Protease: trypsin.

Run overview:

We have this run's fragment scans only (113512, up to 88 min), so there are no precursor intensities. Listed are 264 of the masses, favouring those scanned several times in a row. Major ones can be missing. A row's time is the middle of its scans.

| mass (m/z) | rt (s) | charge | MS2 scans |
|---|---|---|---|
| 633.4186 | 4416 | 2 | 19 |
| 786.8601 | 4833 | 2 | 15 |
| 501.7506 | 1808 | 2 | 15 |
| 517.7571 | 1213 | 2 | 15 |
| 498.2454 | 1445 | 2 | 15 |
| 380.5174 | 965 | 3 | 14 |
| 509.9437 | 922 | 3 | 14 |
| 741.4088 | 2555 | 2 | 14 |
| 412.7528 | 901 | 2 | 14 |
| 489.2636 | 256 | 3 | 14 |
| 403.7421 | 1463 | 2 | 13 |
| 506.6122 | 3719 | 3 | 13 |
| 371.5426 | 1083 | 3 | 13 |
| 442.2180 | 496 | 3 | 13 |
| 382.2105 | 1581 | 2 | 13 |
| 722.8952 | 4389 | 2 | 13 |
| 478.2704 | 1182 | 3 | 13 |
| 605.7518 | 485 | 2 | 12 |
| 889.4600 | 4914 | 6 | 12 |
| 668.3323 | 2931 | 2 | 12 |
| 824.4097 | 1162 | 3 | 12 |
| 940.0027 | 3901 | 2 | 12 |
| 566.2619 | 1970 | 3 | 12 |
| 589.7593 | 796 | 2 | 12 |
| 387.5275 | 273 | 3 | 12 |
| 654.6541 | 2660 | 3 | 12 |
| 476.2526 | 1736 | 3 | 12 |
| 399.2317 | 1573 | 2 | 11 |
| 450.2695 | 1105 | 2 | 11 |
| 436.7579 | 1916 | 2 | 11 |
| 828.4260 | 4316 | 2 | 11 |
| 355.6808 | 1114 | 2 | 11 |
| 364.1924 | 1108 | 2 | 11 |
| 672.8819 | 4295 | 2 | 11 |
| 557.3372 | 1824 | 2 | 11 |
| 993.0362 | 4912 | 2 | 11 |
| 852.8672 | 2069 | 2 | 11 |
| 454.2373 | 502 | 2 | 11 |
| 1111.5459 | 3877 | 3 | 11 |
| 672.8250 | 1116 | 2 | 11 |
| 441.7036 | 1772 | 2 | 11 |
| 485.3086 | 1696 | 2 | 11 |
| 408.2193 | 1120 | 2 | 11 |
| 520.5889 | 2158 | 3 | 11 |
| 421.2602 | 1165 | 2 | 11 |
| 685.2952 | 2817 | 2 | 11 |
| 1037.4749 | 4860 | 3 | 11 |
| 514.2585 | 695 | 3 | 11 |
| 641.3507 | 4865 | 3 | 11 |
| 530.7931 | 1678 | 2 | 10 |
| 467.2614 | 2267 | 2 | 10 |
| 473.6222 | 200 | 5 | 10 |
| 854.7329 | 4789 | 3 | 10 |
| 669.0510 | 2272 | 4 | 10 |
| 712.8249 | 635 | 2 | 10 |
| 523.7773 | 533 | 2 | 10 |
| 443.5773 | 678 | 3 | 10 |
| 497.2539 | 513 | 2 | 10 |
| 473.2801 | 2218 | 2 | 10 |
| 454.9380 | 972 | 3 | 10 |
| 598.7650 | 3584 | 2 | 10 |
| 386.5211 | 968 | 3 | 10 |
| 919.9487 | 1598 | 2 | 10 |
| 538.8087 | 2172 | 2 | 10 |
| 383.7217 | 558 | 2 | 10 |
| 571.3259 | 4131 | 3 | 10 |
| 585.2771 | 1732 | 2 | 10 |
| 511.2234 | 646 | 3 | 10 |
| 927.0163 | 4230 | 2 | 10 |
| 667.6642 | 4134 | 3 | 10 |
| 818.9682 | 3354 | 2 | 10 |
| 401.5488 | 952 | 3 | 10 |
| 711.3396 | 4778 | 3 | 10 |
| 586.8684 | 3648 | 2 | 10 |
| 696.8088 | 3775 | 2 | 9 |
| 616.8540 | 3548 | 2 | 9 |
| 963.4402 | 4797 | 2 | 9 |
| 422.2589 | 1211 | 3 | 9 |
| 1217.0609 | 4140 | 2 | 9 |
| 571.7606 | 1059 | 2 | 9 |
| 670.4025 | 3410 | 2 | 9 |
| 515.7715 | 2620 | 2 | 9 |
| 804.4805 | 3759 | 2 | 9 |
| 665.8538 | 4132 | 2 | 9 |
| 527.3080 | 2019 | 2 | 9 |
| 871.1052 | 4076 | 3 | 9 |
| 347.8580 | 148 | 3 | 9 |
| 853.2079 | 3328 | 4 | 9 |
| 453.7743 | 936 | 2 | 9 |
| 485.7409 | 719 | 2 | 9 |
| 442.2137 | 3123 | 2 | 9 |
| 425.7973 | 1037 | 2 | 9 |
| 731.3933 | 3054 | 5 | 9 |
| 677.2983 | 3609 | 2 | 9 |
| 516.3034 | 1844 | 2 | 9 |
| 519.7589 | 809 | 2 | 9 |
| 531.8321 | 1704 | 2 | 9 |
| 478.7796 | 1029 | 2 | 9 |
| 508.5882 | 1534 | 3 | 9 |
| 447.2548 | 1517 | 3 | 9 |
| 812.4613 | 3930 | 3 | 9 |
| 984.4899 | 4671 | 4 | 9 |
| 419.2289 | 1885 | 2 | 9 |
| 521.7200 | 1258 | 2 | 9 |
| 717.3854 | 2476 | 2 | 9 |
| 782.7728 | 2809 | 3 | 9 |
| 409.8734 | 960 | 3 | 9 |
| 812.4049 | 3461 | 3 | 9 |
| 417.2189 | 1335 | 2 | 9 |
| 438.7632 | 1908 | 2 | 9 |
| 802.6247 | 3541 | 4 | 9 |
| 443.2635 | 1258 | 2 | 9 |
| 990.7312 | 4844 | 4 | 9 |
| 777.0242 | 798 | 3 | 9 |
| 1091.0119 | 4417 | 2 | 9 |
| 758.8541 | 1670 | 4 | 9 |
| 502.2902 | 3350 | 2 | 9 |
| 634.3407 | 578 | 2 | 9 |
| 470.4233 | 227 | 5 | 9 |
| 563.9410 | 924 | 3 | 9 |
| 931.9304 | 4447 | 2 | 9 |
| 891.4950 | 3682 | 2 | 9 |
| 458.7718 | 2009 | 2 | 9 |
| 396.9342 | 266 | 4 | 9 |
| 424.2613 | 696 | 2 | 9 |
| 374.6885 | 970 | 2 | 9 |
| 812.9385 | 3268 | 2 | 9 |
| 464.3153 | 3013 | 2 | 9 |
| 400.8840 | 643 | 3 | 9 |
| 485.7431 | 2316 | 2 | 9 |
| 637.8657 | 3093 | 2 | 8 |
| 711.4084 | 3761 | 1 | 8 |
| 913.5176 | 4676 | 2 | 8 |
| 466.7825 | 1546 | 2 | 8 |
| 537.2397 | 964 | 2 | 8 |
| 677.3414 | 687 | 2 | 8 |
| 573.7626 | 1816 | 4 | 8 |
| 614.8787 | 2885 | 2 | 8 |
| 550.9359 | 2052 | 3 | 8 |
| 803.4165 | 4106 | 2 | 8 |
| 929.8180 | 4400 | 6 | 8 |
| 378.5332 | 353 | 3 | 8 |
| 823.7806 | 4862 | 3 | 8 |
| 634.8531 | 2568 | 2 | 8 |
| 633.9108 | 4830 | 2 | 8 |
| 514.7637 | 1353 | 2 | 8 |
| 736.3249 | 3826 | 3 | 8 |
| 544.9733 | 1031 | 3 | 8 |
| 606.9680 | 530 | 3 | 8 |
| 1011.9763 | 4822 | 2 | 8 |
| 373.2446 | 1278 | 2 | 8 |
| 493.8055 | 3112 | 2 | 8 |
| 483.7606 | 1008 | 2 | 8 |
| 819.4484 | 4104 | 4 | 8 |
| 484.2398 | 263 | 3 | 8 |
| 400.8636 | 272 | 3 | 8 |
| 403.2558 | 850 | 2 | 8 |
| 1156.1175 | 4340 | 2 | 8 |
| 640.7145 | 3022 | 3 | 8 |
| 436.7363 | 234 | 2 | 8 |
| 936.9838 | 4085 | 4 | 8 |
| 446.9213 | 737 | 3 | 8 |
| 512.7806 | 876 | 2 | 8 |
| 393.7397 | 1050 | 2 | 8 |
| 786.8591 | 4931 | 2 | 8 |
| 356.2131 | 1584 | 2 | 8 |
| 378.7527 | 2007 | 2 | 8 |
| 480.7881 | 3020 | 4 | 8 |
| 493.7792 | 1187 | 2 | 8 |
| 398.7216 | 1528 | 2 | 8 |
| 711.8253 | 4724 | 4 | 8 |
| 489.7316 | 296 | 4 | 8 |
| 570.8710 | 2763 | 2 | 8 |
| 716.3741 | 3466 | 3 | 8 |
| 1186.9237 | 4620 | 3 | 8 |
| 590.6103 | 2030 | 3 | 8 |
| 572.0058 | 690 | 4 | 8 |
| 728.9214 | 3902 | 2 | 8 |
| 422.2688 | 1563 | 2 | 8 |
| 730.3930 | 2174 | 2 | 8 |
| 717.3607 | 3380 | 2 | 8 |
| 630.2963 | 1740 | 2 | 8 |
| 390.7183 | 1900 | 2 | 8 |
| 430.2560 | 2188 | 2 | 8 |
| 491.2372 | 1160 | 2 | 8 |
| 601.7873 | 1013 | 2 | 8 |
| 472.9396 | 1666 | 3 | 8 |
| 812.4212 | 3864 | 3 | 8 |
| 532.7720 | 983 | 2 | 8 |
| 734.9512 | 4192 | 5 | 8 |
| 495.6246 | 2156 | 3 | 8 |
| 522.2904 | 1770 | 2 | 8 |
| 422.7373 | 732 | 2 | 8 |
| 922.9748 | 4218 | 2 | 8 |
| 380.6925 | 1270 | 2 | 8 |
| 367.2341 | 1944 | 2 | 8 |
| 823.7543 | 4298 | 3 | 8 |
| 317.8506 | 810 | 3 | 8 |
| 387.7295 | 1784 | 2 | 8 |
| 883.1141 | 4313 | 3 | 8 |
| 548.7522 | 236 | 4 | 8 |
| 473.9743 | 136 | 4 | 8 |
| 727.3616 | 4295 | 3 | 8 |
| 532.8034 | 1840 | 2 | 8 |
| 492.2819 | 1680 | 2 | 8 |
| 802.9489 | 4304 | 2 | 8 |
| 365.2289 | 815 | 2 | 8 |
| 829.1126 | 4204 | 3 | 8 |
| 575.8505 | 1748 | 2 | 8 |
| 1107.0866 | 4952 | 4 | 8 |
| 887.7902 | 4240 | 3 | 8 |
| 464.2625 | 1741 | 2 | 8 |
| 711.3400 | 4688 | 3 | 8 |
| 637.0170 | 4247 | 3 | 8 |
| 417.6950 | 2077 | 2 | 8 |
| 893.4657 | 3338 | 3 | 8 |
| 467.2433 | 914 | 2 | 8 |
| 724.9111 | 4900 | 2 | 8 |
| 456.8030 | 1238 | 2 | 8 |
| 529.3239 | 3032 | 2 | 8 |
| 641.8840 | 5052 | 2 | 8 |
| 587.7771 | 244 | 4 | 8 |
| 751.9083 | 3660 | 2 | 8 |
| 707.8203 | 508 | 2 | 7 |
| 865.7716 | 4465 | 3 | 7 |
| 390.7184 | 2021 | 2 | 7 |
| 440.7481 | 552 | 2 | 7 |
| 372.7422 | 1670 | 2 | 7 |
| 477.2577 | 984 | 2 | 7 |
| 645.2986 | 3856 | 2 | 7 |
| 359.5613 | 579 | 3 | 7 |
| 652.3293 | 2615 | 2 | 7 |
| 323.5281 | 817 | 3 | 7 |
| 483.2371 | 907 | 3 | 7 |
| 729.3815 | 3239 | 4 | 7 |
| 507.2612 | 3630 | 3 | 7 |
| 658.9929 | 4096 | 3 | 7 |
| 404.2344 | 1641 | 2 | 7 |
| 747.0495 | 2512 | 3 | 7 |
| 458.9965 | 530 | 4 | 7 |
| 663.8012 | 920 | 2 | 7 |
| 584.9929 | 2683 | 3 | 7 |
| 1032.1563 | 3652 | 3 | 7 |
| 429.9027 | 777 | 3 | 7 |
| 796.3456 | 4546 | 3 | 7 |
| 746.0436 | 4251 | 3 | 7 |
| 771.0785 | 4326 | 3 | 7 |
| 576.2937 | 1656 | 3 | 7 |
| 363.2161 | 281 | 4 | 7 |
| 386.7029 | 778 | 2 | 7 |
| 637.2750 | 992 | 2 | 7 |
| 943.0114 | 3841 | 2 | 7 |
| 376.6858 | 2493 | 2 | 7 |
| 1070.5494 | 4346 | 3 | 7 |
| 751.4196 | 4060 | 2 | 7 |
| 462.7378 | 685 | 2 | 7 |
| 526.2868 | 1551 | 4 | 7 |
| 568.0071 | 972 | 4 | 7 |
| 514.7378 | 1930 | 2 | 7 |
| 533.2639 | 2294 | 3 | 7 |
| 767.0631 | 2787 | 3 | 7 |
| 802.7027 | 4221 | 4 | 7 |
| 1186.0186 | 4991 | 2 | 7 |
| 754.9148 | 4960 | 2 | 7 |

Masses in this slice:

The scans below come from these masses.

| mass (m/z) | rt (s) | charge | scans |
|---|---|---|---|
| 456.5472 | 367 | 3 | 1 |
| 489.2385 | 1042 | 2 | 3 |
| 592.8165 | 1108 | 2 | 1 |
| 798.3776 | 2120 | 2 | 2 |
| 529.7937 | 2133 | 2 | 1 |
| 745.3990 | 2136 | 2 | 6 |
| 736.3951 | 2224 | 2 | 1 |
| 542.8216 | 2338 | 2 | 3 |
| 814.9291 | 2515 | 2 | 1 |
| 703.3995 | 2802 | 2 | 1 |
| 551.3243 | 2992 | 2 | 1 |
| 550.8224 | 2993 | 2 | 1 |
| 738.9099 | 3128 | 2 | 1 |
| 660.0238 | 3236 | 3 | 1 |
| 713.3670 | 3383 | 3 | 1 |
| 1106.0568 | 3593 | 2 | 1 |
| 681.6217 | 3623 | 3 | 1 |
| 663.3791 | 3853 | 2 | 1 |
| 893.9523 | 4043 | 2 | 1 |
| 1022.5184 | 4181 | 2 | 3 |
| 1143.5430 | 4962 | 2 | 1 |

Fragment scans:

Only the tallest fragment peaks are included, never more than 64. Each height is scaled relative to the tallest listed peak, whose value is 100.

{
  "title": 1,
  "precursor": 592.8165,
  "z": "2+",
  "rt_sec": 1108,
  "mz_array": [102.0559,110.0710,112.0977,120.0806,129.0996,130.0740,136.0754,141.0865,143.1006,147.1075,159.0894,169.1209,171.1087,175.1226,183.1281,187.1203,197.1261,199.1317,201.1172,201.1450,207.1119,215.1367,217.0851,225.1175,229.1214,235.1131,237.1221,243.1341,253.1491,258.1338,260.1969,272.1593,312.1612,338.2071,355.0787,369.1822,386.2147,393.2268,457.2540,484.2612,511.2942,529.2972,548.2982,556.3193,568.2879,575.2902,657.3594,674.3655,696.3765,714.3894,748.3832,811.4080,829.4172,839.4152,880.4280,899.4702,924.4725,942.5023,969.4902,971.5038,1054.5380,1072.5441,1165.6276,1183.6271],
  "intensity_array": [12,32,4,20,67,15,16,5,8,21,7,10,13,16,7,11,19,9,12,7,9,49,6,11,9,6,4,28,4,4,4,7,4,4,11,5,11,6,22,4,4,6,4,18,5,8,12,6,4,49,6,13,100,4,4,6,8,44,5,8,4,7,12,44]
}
Possible peptides:
- ELIDGTVAGGPR | 0.99
Peaks accounted for:
a1: 102.0559
a2: 215.1367
b2: 243.1341
int. TVA: 272.1593
b3-H2O: 338.2071
y4: 386.2147
y5: 457.2540
y6: 556.3193
y8-H2O: 696.3765
y8: 714.3894
y9-H2O: 811.4080
y9: 829.4172
y10: 942.5023

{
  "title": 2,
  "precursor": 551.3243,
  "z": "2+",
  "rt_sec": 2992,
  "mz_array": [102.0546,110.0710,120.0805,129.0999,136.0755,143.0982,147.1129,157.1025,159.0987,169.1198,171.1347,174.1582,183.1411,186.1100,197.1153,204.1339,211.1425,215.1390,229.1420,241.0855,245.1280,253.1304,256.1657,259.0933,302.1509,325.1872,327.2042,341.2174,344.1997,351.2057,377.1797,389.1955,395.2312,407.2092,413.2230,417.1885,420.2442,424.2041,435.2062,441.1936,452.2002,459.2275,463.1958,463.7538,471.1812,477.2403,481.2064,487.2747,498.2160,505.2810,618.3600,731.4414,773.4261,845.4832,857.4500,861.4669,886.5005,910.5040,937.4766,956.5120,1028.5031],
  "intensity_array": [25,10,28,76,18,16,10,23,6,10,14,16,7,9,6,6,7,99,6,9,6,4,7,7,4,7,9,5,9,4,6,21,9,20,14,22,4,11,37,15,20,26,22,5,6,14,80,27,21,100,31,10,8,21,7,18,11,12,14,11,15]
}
Possible peptides:
- GVVNIIPGFGK isolated at M+1 | 0.90
Peaks accounted for:
immonium F: 120.0805
a2: 129.0999
y1: 147.1129
y2: 204.1339
b3: 256.1657
int. PGF: 302.1509
int. VNI: 327.2042
int. NII: 341.2174
y3: 351.2057
y5: 505.2810
y6: 618.3600
y7: 731.4414
y8: 845.4832

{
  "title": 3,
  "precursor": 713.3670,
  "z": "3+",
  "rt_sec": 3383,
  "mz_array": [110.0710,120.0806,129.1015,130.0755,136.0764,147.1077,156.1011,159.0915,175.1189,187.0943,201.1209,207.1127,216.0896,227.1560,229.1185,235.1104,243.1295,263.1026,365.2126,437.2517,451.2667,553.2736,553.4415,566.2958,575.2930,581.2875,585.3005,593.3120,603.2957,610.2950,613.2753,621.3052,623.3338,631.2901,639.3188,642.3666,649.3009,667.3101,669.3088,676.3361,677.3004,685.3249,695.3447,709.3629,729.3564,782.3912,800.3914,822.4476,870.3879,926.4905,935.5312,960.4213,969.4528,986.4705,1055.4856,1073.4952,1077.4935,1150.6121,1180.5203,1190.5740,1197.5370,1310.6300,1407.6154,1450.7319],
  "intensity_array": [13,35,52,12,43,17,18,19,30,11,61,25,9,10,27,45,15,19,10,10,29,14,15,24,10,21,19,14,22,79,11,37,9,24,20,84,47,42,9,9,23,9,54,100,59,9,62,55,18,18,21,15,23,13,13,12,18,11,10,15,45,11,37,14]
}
Possible peptides:
- LEENSEVSVSQLIVGSSGFR isolated at M+1 | 0.90
Peaks accounted for:
immonium F: 120.0806
y1: 175.1189
y5: 553.2736
y6: 610.2950
y7: 709.3629
y8: 822.4476
b8-H2O: 870.3879
y9: 935.5312
b9-H2O: 969.4528
y11: 1150.6121

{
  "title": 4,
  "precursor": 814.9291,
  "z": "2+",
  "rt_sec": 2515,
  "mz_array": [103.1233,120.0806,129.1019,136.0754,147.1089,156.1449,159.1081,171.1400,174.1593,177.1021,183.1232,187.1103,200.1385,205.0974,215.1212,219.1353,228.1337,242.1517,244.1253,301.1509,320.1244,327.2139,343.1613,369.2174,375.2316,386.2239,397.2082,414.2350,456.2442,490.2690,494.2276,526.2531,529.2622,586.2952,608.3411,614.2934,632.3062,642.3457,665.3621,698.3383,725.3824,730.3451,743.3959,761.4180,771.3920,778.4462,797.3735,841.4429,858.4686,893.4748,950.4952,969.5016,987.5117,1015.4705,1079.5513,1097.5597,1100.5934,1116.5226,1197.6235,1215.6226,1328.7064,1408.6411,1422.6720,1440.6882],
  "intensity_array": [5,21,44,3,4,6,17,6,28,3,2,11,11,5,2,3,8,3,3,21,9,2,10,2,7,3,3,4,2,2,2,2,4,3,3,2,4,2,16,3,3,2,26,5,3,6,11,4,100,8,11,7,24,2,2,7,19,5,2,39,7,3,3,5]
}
Possible peptides:
- SVNIDLEPGTIDTVR | 0.99
Peaks accounted for:
b2: 187.1103
int. NI-CO: 200.1385
int. NI: 228.1337
b3: 301.1509
int. NID: 343.1613
y3: 375.2316
b4-NH3: 397.2082
b4: 414.2350
int. NIDL: 456.2442
b5: 529.2622
b6: 642.3457
a7: 743.3959
y7: 761.4180
b7: 771.3920
y8-NH3: 841.4429
y8: 858.4686
y9-H2O: 969.5016
y9: 987.5117
y10: 1100.5934
y11: 1215.6226
y12: 1328.7064

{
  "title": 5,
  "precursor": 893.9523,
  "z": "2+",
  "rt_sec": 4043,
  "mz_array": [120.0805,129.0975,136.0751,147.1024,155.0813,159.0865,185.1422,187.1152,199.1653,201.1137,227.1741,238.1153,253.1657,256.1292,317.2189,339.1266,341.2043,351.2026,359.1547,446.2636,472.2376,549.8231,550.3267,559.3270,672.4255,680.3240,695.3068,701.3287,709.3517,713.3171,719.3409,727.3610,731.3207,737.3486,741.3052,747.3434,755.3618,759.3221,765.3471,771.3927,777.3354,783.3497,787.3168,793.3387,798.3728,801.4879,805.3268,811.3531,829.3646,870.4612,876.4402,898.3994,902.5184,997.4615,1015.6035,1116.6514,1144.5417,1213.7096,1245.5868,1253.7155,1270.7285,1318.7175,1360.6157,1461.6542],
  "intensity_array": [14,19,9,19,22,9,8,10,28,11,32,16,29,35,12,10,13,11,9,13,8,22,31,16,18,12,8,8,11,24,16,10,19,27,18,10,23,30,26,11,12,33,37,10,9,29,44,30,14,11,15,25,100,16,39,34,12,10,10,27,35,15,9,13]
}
Possible peptides:
- ILVTDTFVSMGEEFAK | 0.99
Peaks accounted for:
immonium F: 120.0805
b2: 227.1741
y6: 680.3240
y13^2: 731.3207
y7: 811.3531
y8: 898.3994
y9: 997.4615
y10: 1144.5417
y11: 1245.5868
y12: 1360.6157
y13: 1461.6542

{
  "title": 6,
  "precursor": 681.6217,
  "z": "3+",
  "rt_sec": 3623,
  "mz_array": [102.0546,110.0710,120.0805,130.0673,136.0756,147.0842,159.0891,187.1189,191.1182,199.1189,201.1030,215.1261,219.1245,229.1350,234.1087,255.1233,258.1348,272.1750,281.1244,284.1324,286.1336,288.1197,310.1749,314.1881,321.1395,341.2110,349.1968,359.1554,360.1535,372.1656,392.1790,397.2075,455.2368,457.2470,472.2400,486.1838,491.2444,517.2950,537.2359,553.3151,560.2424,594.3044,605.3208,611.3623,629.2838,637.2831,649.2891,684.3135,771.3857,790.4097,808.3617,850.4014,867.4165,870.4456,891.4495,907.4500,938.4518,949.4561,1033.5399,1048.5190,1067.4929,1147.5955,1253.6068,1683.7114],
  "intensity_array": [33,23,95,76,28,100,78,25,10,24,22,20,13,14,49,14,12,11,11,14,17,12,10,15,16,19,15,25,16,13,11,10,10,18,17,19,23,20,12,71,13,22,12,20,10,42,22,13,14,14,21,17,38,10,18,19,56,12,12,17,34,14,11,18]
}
Possible peptides:
- DPFAEDDWEAWSHFYK | 0.99
Peaks accounted for:
immonium E: 102.0546
immonium H: 110.0710
immonium F: 120.0805
immonium Y: 136.0756
immonium W: 159.0891
y2: 310.1749
b3: 360.1535
int. SHF: 372.1656
y3: 457.2470
b5: 560.2424
y4: 594.3044
y6-NH3: 850.4014
y6: 867.4165
y7: 938.4518
y8: 1067.4929
y13: 1683.7114

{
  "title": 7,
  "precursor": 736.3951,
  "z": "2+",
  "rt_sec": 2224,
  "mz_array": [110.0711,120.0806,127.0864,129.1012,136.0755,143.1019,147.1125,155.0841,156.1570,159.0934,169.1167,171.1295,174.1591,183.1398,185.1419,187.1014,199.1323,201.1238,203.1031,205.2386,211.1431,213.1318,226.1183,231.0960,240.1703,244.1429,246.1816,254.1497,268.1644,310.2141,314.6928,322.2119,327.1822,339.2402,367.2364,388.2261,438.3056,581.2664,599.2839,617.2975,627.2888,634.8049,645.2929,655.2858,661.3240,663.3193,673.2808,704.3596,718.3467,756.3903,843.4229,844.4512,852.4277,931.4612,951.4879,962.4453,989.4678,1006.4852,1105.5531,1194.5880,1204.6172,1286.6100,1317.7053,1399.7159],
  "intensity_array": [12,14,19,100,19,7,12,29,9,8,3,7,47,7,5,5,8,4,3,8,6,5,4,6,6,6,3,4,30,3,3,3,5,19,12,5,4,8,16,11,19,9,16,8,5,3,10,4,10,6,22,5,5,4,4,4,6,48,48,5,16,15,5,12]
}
Possible peptides:
- GPLVVYSQDN(-17.03)GLVK | 0.55
- GPLVVYSQ(-17.03)DNGLVK | 0.15
These differ only in where the modification sits.
Peaks accounted for (top candidate):
a2: 127.0864
y1-H2O: 129.1012
immonium Y: 136.0755
y1: 147.1125
b2: 155.0841
a3: 240.1703
y2: 246.1816
b3: 268.1644
int. PLV: 310.2141
a4: 339.2402
b4: 367.2364
y7: 756.3903
y8: 843.4229
b8: 844.4512
y9-NH3: 989.4678
y9: 1006.4852
y10: 1105.5531
y11: 1204.6172
y12: 1317.7053

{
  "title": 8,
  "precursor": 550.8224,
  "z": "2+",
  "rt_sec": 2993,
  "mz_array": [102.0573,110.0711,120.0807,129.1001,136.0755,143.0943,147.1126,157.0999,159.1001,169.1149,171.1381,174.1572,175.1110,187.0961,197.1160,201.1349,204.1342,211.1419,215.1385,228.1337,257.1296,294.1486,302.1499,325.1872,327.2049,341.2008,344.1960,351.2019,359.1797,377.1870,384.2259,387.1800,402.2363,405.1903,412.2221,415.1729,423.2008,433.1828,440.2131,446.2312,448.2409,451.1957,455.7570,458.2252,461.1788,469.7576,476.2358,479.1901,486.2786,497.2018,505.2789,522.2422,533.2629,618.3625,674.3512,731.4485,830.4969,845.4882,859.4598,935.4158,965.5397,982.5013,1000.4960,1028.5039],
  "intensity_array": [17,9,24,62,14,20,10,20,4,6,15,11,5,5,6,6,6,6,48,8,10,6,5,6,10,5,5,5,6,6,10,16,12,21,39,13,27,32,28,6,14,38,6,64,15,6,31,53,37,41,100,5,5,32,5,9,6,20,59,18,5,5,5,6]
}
Possible peptides:
- GVVNIIPGFGK | 0.90
Peaks accounted for:
immonium F: 120.0807
a2: 129.1001
y1: 147.1126
b2: 157.0999
y2: 204.1342
int. PGF: 302.1499
int. VNI: 327.2049
y3: 351.2019
y5: 505.2789
y6: 618.3625
y7: 731.4485
y8: 845.4882

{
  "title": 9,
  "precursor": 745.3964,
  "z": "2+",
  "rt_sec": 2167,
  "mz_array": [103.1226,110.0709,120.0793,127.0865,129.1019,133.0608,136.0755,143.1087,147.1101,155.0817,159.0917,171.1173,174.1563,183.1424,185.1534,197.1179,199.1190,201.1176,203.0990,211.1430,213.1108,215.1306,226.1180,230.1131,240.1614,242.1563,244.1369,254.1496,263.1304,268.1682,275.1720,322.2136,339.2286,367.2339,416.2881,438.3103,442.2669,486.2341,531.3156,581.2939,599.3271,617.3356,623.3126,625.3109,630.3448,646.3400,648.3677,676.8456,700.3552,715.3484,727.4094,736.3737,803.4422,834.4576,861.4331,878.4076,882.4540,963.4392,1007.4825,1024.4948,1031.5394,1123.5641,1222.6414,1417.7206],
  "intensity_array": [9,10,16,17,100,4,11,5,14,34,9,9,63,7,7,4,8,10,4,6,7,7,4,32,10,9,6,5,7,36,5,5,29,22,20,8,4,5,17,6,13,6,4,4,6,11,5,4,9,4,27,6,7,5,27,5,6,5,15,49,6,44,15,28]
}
Possible peptides:
- GPLVVYSQDN(+0.98)GLVK | 0.99
Peaks accounted for:
a2: 127.0865
y1-H2O: 129.1019
immonium Y: 136.0755
y1: 147.1101
b2: 155.0817
b3: 268.1682
b4: 367.2339
y4: 416.2881
y5: 531.3156
y6: 646.3400
y8: 861.4331
y9: 1024.4948
y10: 1123.5641
y11: 1222.6414

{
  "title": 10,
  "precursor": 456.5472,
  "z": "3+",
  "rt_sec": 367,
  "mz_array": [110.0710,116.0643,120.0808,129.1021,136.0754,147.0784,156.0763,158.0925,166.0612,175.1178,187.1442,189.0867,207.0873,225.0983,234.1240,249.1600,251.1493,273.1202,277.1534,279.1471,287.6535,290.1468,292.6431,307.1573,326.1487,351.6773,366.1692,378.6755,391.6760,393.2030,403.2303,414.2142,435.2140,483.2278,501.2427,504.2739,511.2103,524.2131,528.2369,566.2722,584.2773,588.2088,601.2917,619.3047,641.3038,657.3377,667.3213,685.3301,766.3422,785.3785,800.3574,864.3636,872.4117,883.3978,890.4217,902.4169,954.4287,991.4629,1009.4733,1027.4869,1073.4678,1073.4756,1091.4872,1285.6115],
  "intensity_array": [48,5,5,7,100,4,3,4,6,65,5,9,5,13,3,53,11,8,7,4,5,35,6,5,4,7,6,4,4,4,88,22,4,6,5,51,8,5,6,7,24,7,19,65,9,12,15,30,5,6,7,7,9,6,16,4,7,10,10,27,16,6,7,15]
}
Possible peptides:
- YIHSTM(+15.99)DTLDR | 0.99
Peaks accounted for:
immonium H: 110.0710
immonium Y: 136.0754
y1-NH3: 158.0925
y1: 175.1178
int. ST: 189.0867
int. HS-H2O: 207.0873
int. HS: 225.0983
a2: 249.1600
int. IH: 251.1493
y2-NH3: 273.1202
b2: 277.1534
y2: 290.1468
b5-H2O^2: 292.6431
int. HST: 326.1487
b6-H2O^2: 366.1692
y3: 403.2303
b3: 414.2142
parent-CH4SO^3: 435.2140
b4-H2O: 483.2278
b4: 501.2427
y4: 504.2739
b5-H2O: 584.2773
y5-H2O: 601.2917
y5: 619.3047
b6-CH4SO: 685.3301
y6: 766.3422
b7-CH4SO: 800.3574
b7: 864.3636
y8-CH4SO: 890.4217
y8: 954.4287
y9-CH4SO: 1027.4869
y9-H2O: 1073.4678
y9: 1091.4872

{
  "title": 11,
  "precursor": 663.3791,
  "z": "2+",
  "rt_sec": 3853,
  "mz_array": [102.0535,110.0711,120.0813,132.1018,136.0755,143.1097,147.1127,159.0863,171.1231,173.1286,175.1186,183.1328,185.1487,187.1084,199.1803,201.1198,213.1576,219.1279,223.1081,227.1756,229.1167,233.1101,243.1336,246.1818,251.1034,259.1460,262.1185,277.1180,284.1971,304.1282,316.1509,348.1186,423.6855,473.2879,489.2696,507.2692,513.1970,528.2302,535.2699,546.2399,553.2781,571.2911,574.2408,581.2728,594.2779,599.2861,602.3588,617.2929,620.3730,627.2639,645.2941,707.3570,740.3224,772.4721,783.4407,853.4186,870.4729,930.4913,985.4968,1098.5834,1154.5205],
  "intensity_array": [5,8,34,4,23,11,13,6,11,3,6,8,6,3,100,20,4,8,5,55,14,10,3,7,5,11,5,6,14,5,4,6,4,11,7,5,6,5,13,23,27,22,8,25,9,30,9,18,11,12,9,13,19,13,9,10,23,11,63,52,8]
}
Possible peptides:
- LLIDSYFNIVK isolated at M+1 | 0.99
Peaks accounted for:
immonium F: 120.0813
immonium Y: 136.0755
y1: 147.1127
a2: 199.1803
int. IV: 213.1576
int. SY-CO: 223.1081
b2: 227.1756
int. ID: 229.1167
y2: 246.1818
int. SY: 251.1034
int. FN: 262.1185
int. IDS: 316.1509
int. DSYF: 513.1970
y5: 620.3730
y6: 783.4407
y7: 870.4729
y8: 985.4968
y9: 1098.5834

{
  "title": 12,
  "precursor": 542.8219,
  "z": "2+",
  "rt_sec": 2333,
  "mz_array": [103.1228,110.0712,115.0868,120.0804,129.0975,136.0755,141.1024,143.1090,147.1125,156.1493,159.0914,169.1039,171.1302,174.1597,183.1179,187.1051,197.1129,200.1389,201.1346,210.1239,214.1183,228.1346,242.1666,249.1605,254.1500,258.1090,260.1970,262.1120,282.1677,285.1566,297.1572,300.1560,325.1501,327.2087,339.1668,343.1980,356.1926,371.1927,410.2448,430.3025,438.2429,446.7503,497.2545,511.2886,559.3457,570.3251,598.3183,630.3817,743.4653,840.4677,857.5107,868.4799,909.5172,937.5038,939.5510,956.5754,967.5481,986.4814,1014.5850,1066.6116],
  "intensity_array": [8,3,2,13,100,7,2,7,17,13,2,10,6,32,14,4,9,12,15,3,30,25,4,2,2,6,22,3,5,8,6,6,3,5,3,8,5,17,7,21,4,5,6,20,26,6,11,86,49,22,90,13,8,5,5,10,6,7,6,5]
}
Possible peptides:
- GAVNLAEGIIK | 0.99
Peaks accounted for:
y1: 147.1125
a3: 200.1389
b3-H2O: 210.1239
int. VN: 214.1183
b3: 228.1346
int. AEG: 258.1090
y2: 260.1970
int. AVN: 285.1566
int. EGI: 300.1560
b4-NH3: 325.1501
int. LAEG: 371.1927
y4: 430.3025
y5: 559.3457
y6: 630.3817
y7: 743.4653
y8: 857.5107
y9-NH3: 939.5510
y9: 956.5754

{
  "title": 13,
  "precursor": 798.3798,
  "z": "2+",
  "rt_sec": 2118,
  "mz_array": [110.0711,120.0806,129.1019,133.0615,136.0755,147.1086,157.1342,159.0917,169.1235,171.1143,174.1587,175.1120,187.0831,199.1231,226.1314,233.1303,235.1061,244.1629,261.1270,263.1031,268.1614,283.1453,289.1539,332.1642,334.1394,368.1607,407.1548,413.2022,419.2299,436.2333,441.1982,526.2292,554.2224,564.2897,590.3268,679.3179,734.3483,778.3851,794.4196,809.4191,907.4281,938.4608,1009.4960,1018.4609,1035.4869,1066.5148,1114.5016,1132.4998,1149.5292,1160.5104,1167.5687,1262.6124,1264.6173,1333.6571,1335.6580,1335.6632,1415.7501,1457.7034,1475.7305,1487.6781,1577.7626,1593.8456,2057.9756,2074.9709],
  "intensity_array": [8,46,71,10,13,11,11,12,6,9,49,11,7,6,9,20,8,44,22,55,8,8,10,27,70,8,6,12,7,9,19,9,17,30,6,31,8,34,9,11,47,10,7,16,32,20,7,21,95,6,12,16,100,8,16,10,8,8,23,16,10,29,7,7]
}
Possible peptides:
- FDAINQEVDQFNR | 0.99
Peaks accounted for:
immonium F: 120.0806
a2: 235.1061
b2: 263.1031
b3: 334.1394
y3: 436.2333
y4: 564.2897
y5: 679.3179
y6: 778.3851
y7: 907.4281
y8-NH3: 1018.4609
y8: 1035.4869
y9-NH3: 1132.4998
y9: 1149.5292
y10: 1262.6124
y11: 1333.6571

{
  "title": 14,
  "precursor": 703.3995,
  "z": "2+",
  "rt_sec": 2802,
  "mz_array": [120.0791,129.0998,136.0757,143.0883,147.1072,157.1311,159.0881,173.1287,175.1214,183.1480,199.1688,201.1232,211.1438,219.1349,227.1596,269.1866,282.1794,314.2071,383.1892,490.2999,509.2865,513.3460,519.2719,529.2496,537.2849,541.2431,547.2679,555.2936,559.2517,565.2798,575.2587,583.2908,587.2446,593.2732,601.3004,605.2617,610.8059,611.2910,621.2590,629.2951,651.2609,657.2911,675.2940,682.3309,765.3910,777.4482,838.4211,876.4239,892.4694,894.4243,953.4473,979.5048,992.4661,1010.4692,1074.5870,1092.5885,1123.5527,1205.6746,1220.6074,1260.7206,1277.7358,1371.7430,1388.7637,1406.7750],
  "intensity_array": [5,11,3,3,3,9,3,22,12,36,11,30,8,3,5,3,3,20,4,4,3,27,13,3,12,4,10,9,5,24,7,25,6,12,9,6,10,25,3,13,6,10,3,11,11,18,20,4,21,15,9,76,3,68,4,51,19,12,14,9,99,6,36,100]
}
Possible peptides:
- SLIISDSSLTTLR | 0.99
Peaks accounted for:
a2: 173.1287
y1: 175.1214
b2: 201.1232
b3: 314.2071
y4: 490.2999
y7: 777.4482
y8: 892.4694
y9: 979.5048
y10-H2O: 1074.5870
y10: 1092.5885
y11: 1205.6746

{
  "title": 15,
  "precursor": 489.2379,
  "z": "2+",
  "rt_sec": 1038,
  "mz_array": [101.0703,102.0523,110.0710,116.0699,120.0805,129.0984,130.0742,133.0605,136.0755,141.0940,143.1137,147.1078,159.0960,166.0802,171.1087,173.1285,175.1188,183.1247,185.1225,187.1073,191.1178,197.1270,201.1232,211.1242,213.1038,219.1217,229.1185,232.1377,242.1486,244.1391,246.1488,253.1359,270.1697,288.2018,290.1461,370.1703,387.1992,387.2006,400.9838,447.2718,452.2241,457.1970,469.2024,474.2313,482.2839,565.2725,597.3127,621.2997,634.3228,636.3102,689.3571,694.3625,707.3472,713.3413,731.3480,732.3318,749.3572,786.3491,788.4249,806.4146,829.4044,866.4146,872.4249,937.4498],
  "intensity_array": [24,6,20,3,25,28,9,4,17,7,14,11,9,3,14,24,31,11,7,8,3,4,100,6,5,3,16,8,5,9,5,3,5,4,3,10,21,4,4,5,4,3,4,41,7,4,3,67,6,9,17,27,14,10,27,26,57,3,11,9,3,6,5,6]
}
Possible peptides:
- DIQFSPDR | 0.99
Peaks accounted for:
immonium Q: 101.0703
immonium F: 120.0805
y1: 175.1188
a2: 201.1232
b2: 229.1185
int. IQ: 242.1486
y2: 290.1461
y3-NH3: 370.1703
y3: 387.1992
y4: 474.2313
y5: 621.2997
y6-H2O: 731.3480
y6-NH3: 732.3318
y6: 749.3572
Likely interfering peptide: AVVAAFADGR (2+, m/z 488.76): y5 565.2725, y6 636.3102, y7 707.3472, y8 806.4146

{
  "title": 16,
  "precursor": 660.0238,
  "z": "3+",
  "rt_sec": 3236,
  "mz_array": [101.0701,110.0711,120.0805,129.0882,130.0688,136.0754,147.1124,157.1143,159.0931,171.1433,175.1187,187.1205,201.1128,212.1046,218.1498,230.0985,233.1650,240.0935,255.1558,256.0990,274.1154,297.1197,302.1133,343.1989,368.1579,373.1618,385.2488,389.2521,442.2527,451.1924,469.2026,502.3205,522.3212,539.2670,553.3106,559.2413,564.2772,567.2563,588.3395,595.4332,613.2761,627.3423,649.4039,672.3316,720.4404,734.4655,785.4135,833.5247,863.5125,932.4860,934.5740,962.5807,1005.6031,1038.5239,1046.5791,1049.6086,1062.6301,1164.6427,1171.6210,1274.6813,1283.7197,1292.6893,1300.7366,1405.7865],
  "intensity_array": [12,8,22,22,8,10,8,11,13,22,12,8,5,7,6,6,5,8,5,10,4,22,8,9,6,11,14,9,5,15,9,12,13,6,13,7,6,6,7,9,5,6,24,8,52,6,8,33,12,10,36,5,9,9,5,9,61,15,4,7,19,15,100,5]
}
Possible peptides:
- VVDWALQDSVELVHPIR isolated at M+2 | 0.99
Peaks accounted for:
immonium Q: 101.0701
immonium H: 110.0711
immonium W: 159.0931
y1: 175.1187
y3: 385.2488
y4: 522.3212
y6: 734.4655
y7: 863.5125
y8: 962.5807
y9: 1049.6086
y10: 1164.6427
y11-H2O: 1274.6813
y11: 1292.6893
y12: 1405.7865

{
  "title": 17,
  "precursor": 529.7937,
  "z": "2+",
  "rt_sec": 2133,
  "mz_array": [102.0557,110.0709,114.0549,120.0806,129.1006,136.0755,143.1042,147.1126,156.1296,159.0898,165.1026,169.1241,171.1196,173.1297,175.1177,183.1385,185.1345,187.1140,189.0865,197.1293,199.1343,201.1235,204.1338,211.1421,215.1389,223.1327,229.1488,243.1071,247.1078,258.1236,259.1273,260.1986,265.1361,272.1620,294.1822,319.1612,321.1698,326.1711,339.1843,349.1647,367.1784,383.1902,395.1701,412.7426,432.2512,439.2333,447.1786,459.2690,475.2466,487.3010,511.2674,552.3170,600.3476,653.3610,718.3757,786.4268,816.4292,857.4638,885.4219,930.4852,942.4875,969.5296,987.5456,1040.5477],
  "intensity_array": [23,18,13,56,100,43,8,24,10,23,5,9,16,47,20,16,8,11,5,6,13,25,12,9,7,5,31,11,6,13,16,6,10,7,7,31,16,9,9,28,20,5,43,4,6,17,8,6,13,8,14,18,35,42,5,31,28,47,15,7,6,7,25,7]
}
Possible peptides:
- SIAWAPSIGR isolated at M+1 | 0.99
Peaks accounted for:
immonium W: 159.0898
a2: 173.1297
y1: 175.1177
b2: 201.1235
b3: 272.1620
b5-H2O: 511.2674
y6: 600.3476
y7: 786.4268
y8: 857.4638

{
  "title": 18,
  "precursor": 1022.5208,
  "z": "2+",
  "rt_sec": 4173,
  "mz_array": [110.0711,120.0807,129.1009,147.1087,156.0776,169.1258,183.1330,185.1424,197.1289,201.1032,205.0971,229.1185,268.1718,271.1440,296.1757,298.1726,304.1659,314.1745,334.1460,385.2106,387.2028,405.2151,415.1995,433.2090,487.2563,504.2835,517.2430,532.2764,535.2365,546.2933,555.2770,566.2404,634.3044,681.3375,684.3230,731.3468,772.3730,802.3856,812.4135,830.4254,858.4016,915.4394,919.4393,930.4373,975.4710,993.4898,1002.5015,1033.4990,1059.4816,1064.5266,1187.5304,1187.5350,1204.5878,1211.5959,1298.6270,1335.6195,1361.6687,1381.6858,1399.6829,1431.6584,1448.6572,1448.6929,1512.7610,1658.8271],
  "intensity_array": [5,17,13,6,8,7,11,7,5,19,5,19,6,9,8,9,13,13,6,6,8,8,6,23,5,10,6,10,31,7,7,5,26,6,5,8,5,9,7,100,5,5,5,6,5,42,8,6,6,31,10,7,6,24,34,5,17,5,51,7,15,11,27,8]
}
Possible peptides:
- VEFGVLTSFAYPVVGSDEK | 0.99
Peaks accounted for:
immonium F: 120.0807
y1-H2O: 129.1009
int. PV: 197.1289
int. FG: 205.0971
b2: 229.1185
int. FGV: 304.1659
a4: 405.2151
b4-H2O: 415.1995
b4: 433.2090
a5: 504.2835
b5: 532.2764
y5: 535.2365
int. PVVGSD: 555.2770
y6: 634.3044
y8-H2O: 812.4135
y8: 830.4254
y9-H2O: 975.4710
y9: 993.4898
y10: 1064.5266
y11: 1211.5959
y12: 1298.6270
y13: 1399.6829
y14: 1512.7610

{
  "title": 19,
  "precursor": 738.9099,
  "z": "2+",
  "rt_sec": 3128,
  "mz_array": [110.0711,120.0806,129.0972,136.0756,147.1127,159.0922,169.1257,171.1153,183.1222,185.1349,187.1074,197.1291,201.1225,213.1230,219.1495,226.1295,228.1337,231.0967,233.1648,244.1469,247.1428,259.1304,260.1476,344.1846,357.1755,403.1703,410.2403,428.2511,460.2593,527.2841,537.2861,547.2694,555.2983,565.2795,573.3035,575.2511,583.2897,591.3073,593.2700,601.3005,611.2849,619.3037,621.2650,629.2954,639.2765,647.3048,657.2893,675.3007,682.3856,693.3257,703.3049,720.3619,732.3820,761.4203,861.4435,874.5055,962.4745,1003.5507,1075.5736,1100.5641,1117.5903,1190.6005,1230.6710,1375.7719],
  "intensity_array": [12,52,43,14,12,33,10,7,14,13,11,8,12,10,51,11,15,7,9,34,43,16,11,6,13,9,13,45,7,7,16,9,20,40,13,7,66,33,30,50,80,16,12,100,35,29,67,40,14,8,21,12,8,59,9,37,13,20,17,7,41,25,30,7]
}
Possible peptides:
- VFLNELGIYPSPK | 0.99
Peaks accounted for:
immonium F: 120.0806
immonium Y: 136.0756
y1: 147.1127
a2: 219.1495
b2: 247.1428
y6-NH3^2: 344.1846
int. LNE: 357.1755
y4-H2O: 410.2403
y4: 428.2511
y5-H2O: 573.3035
y5: 591.3073
y7: 761.4203
y8: 874.5055
y9: 1003.5507
y10-NH3: 1100.5641
y10: 1117.5903
y11: 1230.6710

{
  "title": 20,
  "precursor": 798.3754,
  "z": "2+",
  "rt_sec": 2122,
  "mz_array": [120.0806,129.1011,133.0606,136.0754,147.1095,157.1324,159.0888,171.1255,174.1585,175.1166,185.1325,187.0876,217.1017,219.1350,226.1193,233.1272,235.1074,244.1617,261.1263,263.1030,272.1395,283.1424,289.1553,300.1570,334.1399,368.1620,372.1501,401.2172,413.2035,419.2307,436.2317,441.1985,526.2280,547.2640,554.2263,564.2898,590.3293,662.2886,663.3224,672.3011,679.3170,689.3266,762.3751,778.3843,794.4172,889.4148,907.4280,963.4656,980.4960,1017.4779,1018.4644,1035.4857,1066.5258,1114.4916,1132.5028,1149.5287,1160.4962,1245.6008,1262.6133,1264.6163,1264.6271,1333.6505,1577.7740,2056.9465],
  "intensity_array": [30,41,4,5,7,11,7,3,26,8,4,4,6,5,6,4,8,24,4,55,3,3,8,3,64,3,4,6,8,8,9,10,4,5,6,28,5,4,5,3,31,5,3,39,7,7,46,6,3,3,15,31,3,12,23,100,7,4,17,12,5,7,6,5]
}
Same precursor as scan 13 and at about the same time. Shared peaks include that scan's y4, y5, y6, y7, y8, y9, y10 and y11.
Possible peptides:
- FDAINQEVDQFNR | 0.99
Peaks accounted for:
immonium F: 120.0806
y1: 175.1166
a2: 235.1074
b2: 263.1030
int. DAI: 300.1570
b3: 334.1399
int. NQE: 372.1501
y3: 436.2317
y4-NH3: 547.2640
y4: 564.2898
y5-NH3: 662.2886
b6-NH3: 672.3011
y5: 679.3170
b6: 689.3266
y6: 778.3843
y7-H2O: 889.4148
y7: 907.4280
y8-H2O: 1017.4779
y8-NH3: 1018.4644
y8: 1035.4857
y9-NH3: 1132.5028
y9: 1149.5287
y10: 1262.6133
y11: 1333.6505

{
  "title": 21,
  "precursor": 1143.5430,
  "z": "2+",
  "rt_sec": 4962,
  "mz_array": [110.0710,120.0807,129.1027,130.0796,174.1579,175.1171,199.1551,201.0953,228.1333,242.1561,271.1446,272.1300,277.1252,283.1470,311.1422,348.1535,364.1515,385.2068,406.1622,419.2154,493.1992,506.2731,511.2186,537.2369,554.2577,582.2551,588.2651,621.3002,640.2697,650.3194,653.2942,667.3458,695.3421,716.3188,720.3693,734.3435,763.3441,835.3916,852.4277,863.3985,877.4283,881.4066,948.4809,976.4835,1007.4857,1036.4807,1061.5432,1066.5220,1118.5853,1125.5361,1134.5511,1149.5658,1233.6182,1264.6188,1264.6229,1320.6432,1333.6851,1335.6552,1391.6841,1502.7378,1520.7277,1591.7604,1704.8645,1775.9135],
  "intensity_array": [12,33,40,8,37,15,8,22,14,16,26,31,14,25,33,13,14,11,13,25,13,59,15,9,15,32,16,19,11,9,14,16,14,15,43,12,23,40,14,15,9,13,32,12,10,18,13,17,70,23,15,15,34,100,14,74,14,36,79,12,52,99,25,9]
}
Possible peptides:
- YFAEAIAEASDGLLDVDSPFR | 0.90
Peaks accounted for:
immonium F: 120.0807
y1: 175.1171
a2: 283.1470
b2: 311.1422
int. FAE: 348.1535
int. AEAI: 385.2068
y4: 506.2731
b4: 511.2186
a5: 554.2577
b5: 582.2551
y5: 621.3002
a6: 667.3458
b6: 695.3421
y6: 720.3693
y7: 835.3916
y8: 948.4809
y10: 1118.5853
parent-H2O^2: 1134.5511
y11: 1233.6182
y12: 1320.6432
y13: 1391.6841
y14: 1520.7277
y15: 1591.7604
y16: 1704.8645

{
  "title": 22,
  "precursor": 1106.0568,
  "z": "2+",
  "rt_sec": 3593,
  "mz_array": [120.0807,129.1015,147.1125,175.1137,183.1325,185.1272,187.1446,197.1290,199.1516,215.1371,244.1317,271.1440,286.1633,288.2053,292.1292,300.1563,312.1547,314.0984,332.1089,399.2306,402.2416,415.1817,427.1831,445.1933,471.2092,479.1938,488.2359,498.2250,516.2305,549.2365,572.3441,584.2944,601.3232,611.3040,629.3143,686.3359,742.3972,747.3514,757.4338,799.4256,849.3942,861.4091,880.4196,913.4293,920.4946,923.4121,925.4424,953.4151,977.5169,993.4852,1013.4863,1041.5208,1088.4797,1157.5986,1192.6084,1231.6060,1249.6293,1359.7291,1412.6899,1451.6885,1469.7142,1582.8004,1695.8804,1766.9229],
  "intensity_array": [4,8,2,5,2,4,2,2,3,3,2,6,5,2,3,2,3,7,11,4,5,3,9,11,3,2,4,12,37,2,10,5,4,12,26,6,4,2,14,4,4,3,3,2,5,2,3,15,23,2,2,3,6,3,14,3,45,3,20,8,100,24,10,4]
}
Possible peptides:
- DDTLALIGYGSQGYGQGLNLR | 0.99
Peaks accounted for:
int. LA: 185.1272
int. TL-CO: 187.1446
int. TL-H2O: 197.1290
int. TL: 215.1371
y2: 288.2053
b3-H2O: 314.0984
b3: 332.1089
y3: 402.2416
b4-H2O: 427.1831
b4: 445.1933
a5: 488.2359
b5-H2O: 498.2250
b5: 516.2305
a6: 601.3232
b6-H2O: 611.3040
b6: 629.3143
b7: 742.3972
y7: 757.4338
b8: 799.4256
y8: 920.4946
y9: 977.5169
y11: 1192.6084
y12: 1249.6293
y13: 1412.6899
y14: 1469.7142
y15: 1582.8004
y16: 1695.8804
y17: 1766.9229

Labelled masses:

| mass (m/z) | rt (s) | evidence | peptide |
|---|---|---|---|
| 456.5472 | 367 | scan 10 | YIHSTM(+15.99)DTLDR |
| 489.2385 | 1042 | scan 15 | DIQFSPDR |
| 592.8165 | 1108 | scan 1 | ELIDGTVAGGPR |
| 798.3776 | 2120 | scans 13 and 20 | FDAINQEVDQFNR |
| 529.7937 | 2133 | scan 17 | SIAWAPSIGR isolated at M+1 |
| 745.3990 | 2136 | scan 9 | GPLVVYSQDN(+0.98)GLVK |
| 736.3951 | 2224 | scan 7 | GPLVVYSQDN(-17.03)GLVK (uncertain) |
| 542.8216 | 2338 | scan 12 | GAVNLAEGIIK |
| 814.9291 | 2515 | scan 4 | SVNIDLEPGTIDTVR |
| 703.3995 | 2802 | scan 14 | SLIISDSSLTTLR |
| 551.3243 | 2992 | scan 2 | GVVNIIPGFGK isolated at M+1 |
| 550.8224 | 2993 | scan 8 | GVVNIIPGFGK |
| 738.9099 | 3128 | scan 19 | VFLNELGIYPSPK |
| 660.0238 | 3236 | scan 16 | VVDWALQDSVELVHPIR isolated at M+2 |
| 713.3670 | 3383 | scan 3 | LEENSEVSVSQLIVGSSGFR isolated at M+1 |
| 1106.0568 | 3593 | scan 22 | DDTLALIGYGSQGYGQGLNLR |
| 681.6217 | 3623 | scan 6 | DPFAEDDWEAWSHFYK |
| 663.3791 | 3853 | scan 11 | LLIDSYFNIVK isolated at M+1 |
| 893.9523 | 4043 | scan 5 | ILVTDTFVSMGEEFAK |
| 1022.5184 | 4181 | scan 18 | VEFGVLTSFAYPVVGSDEK |
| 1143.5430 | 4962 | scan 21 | YFAEAIAEASDGLLDVDSPFR |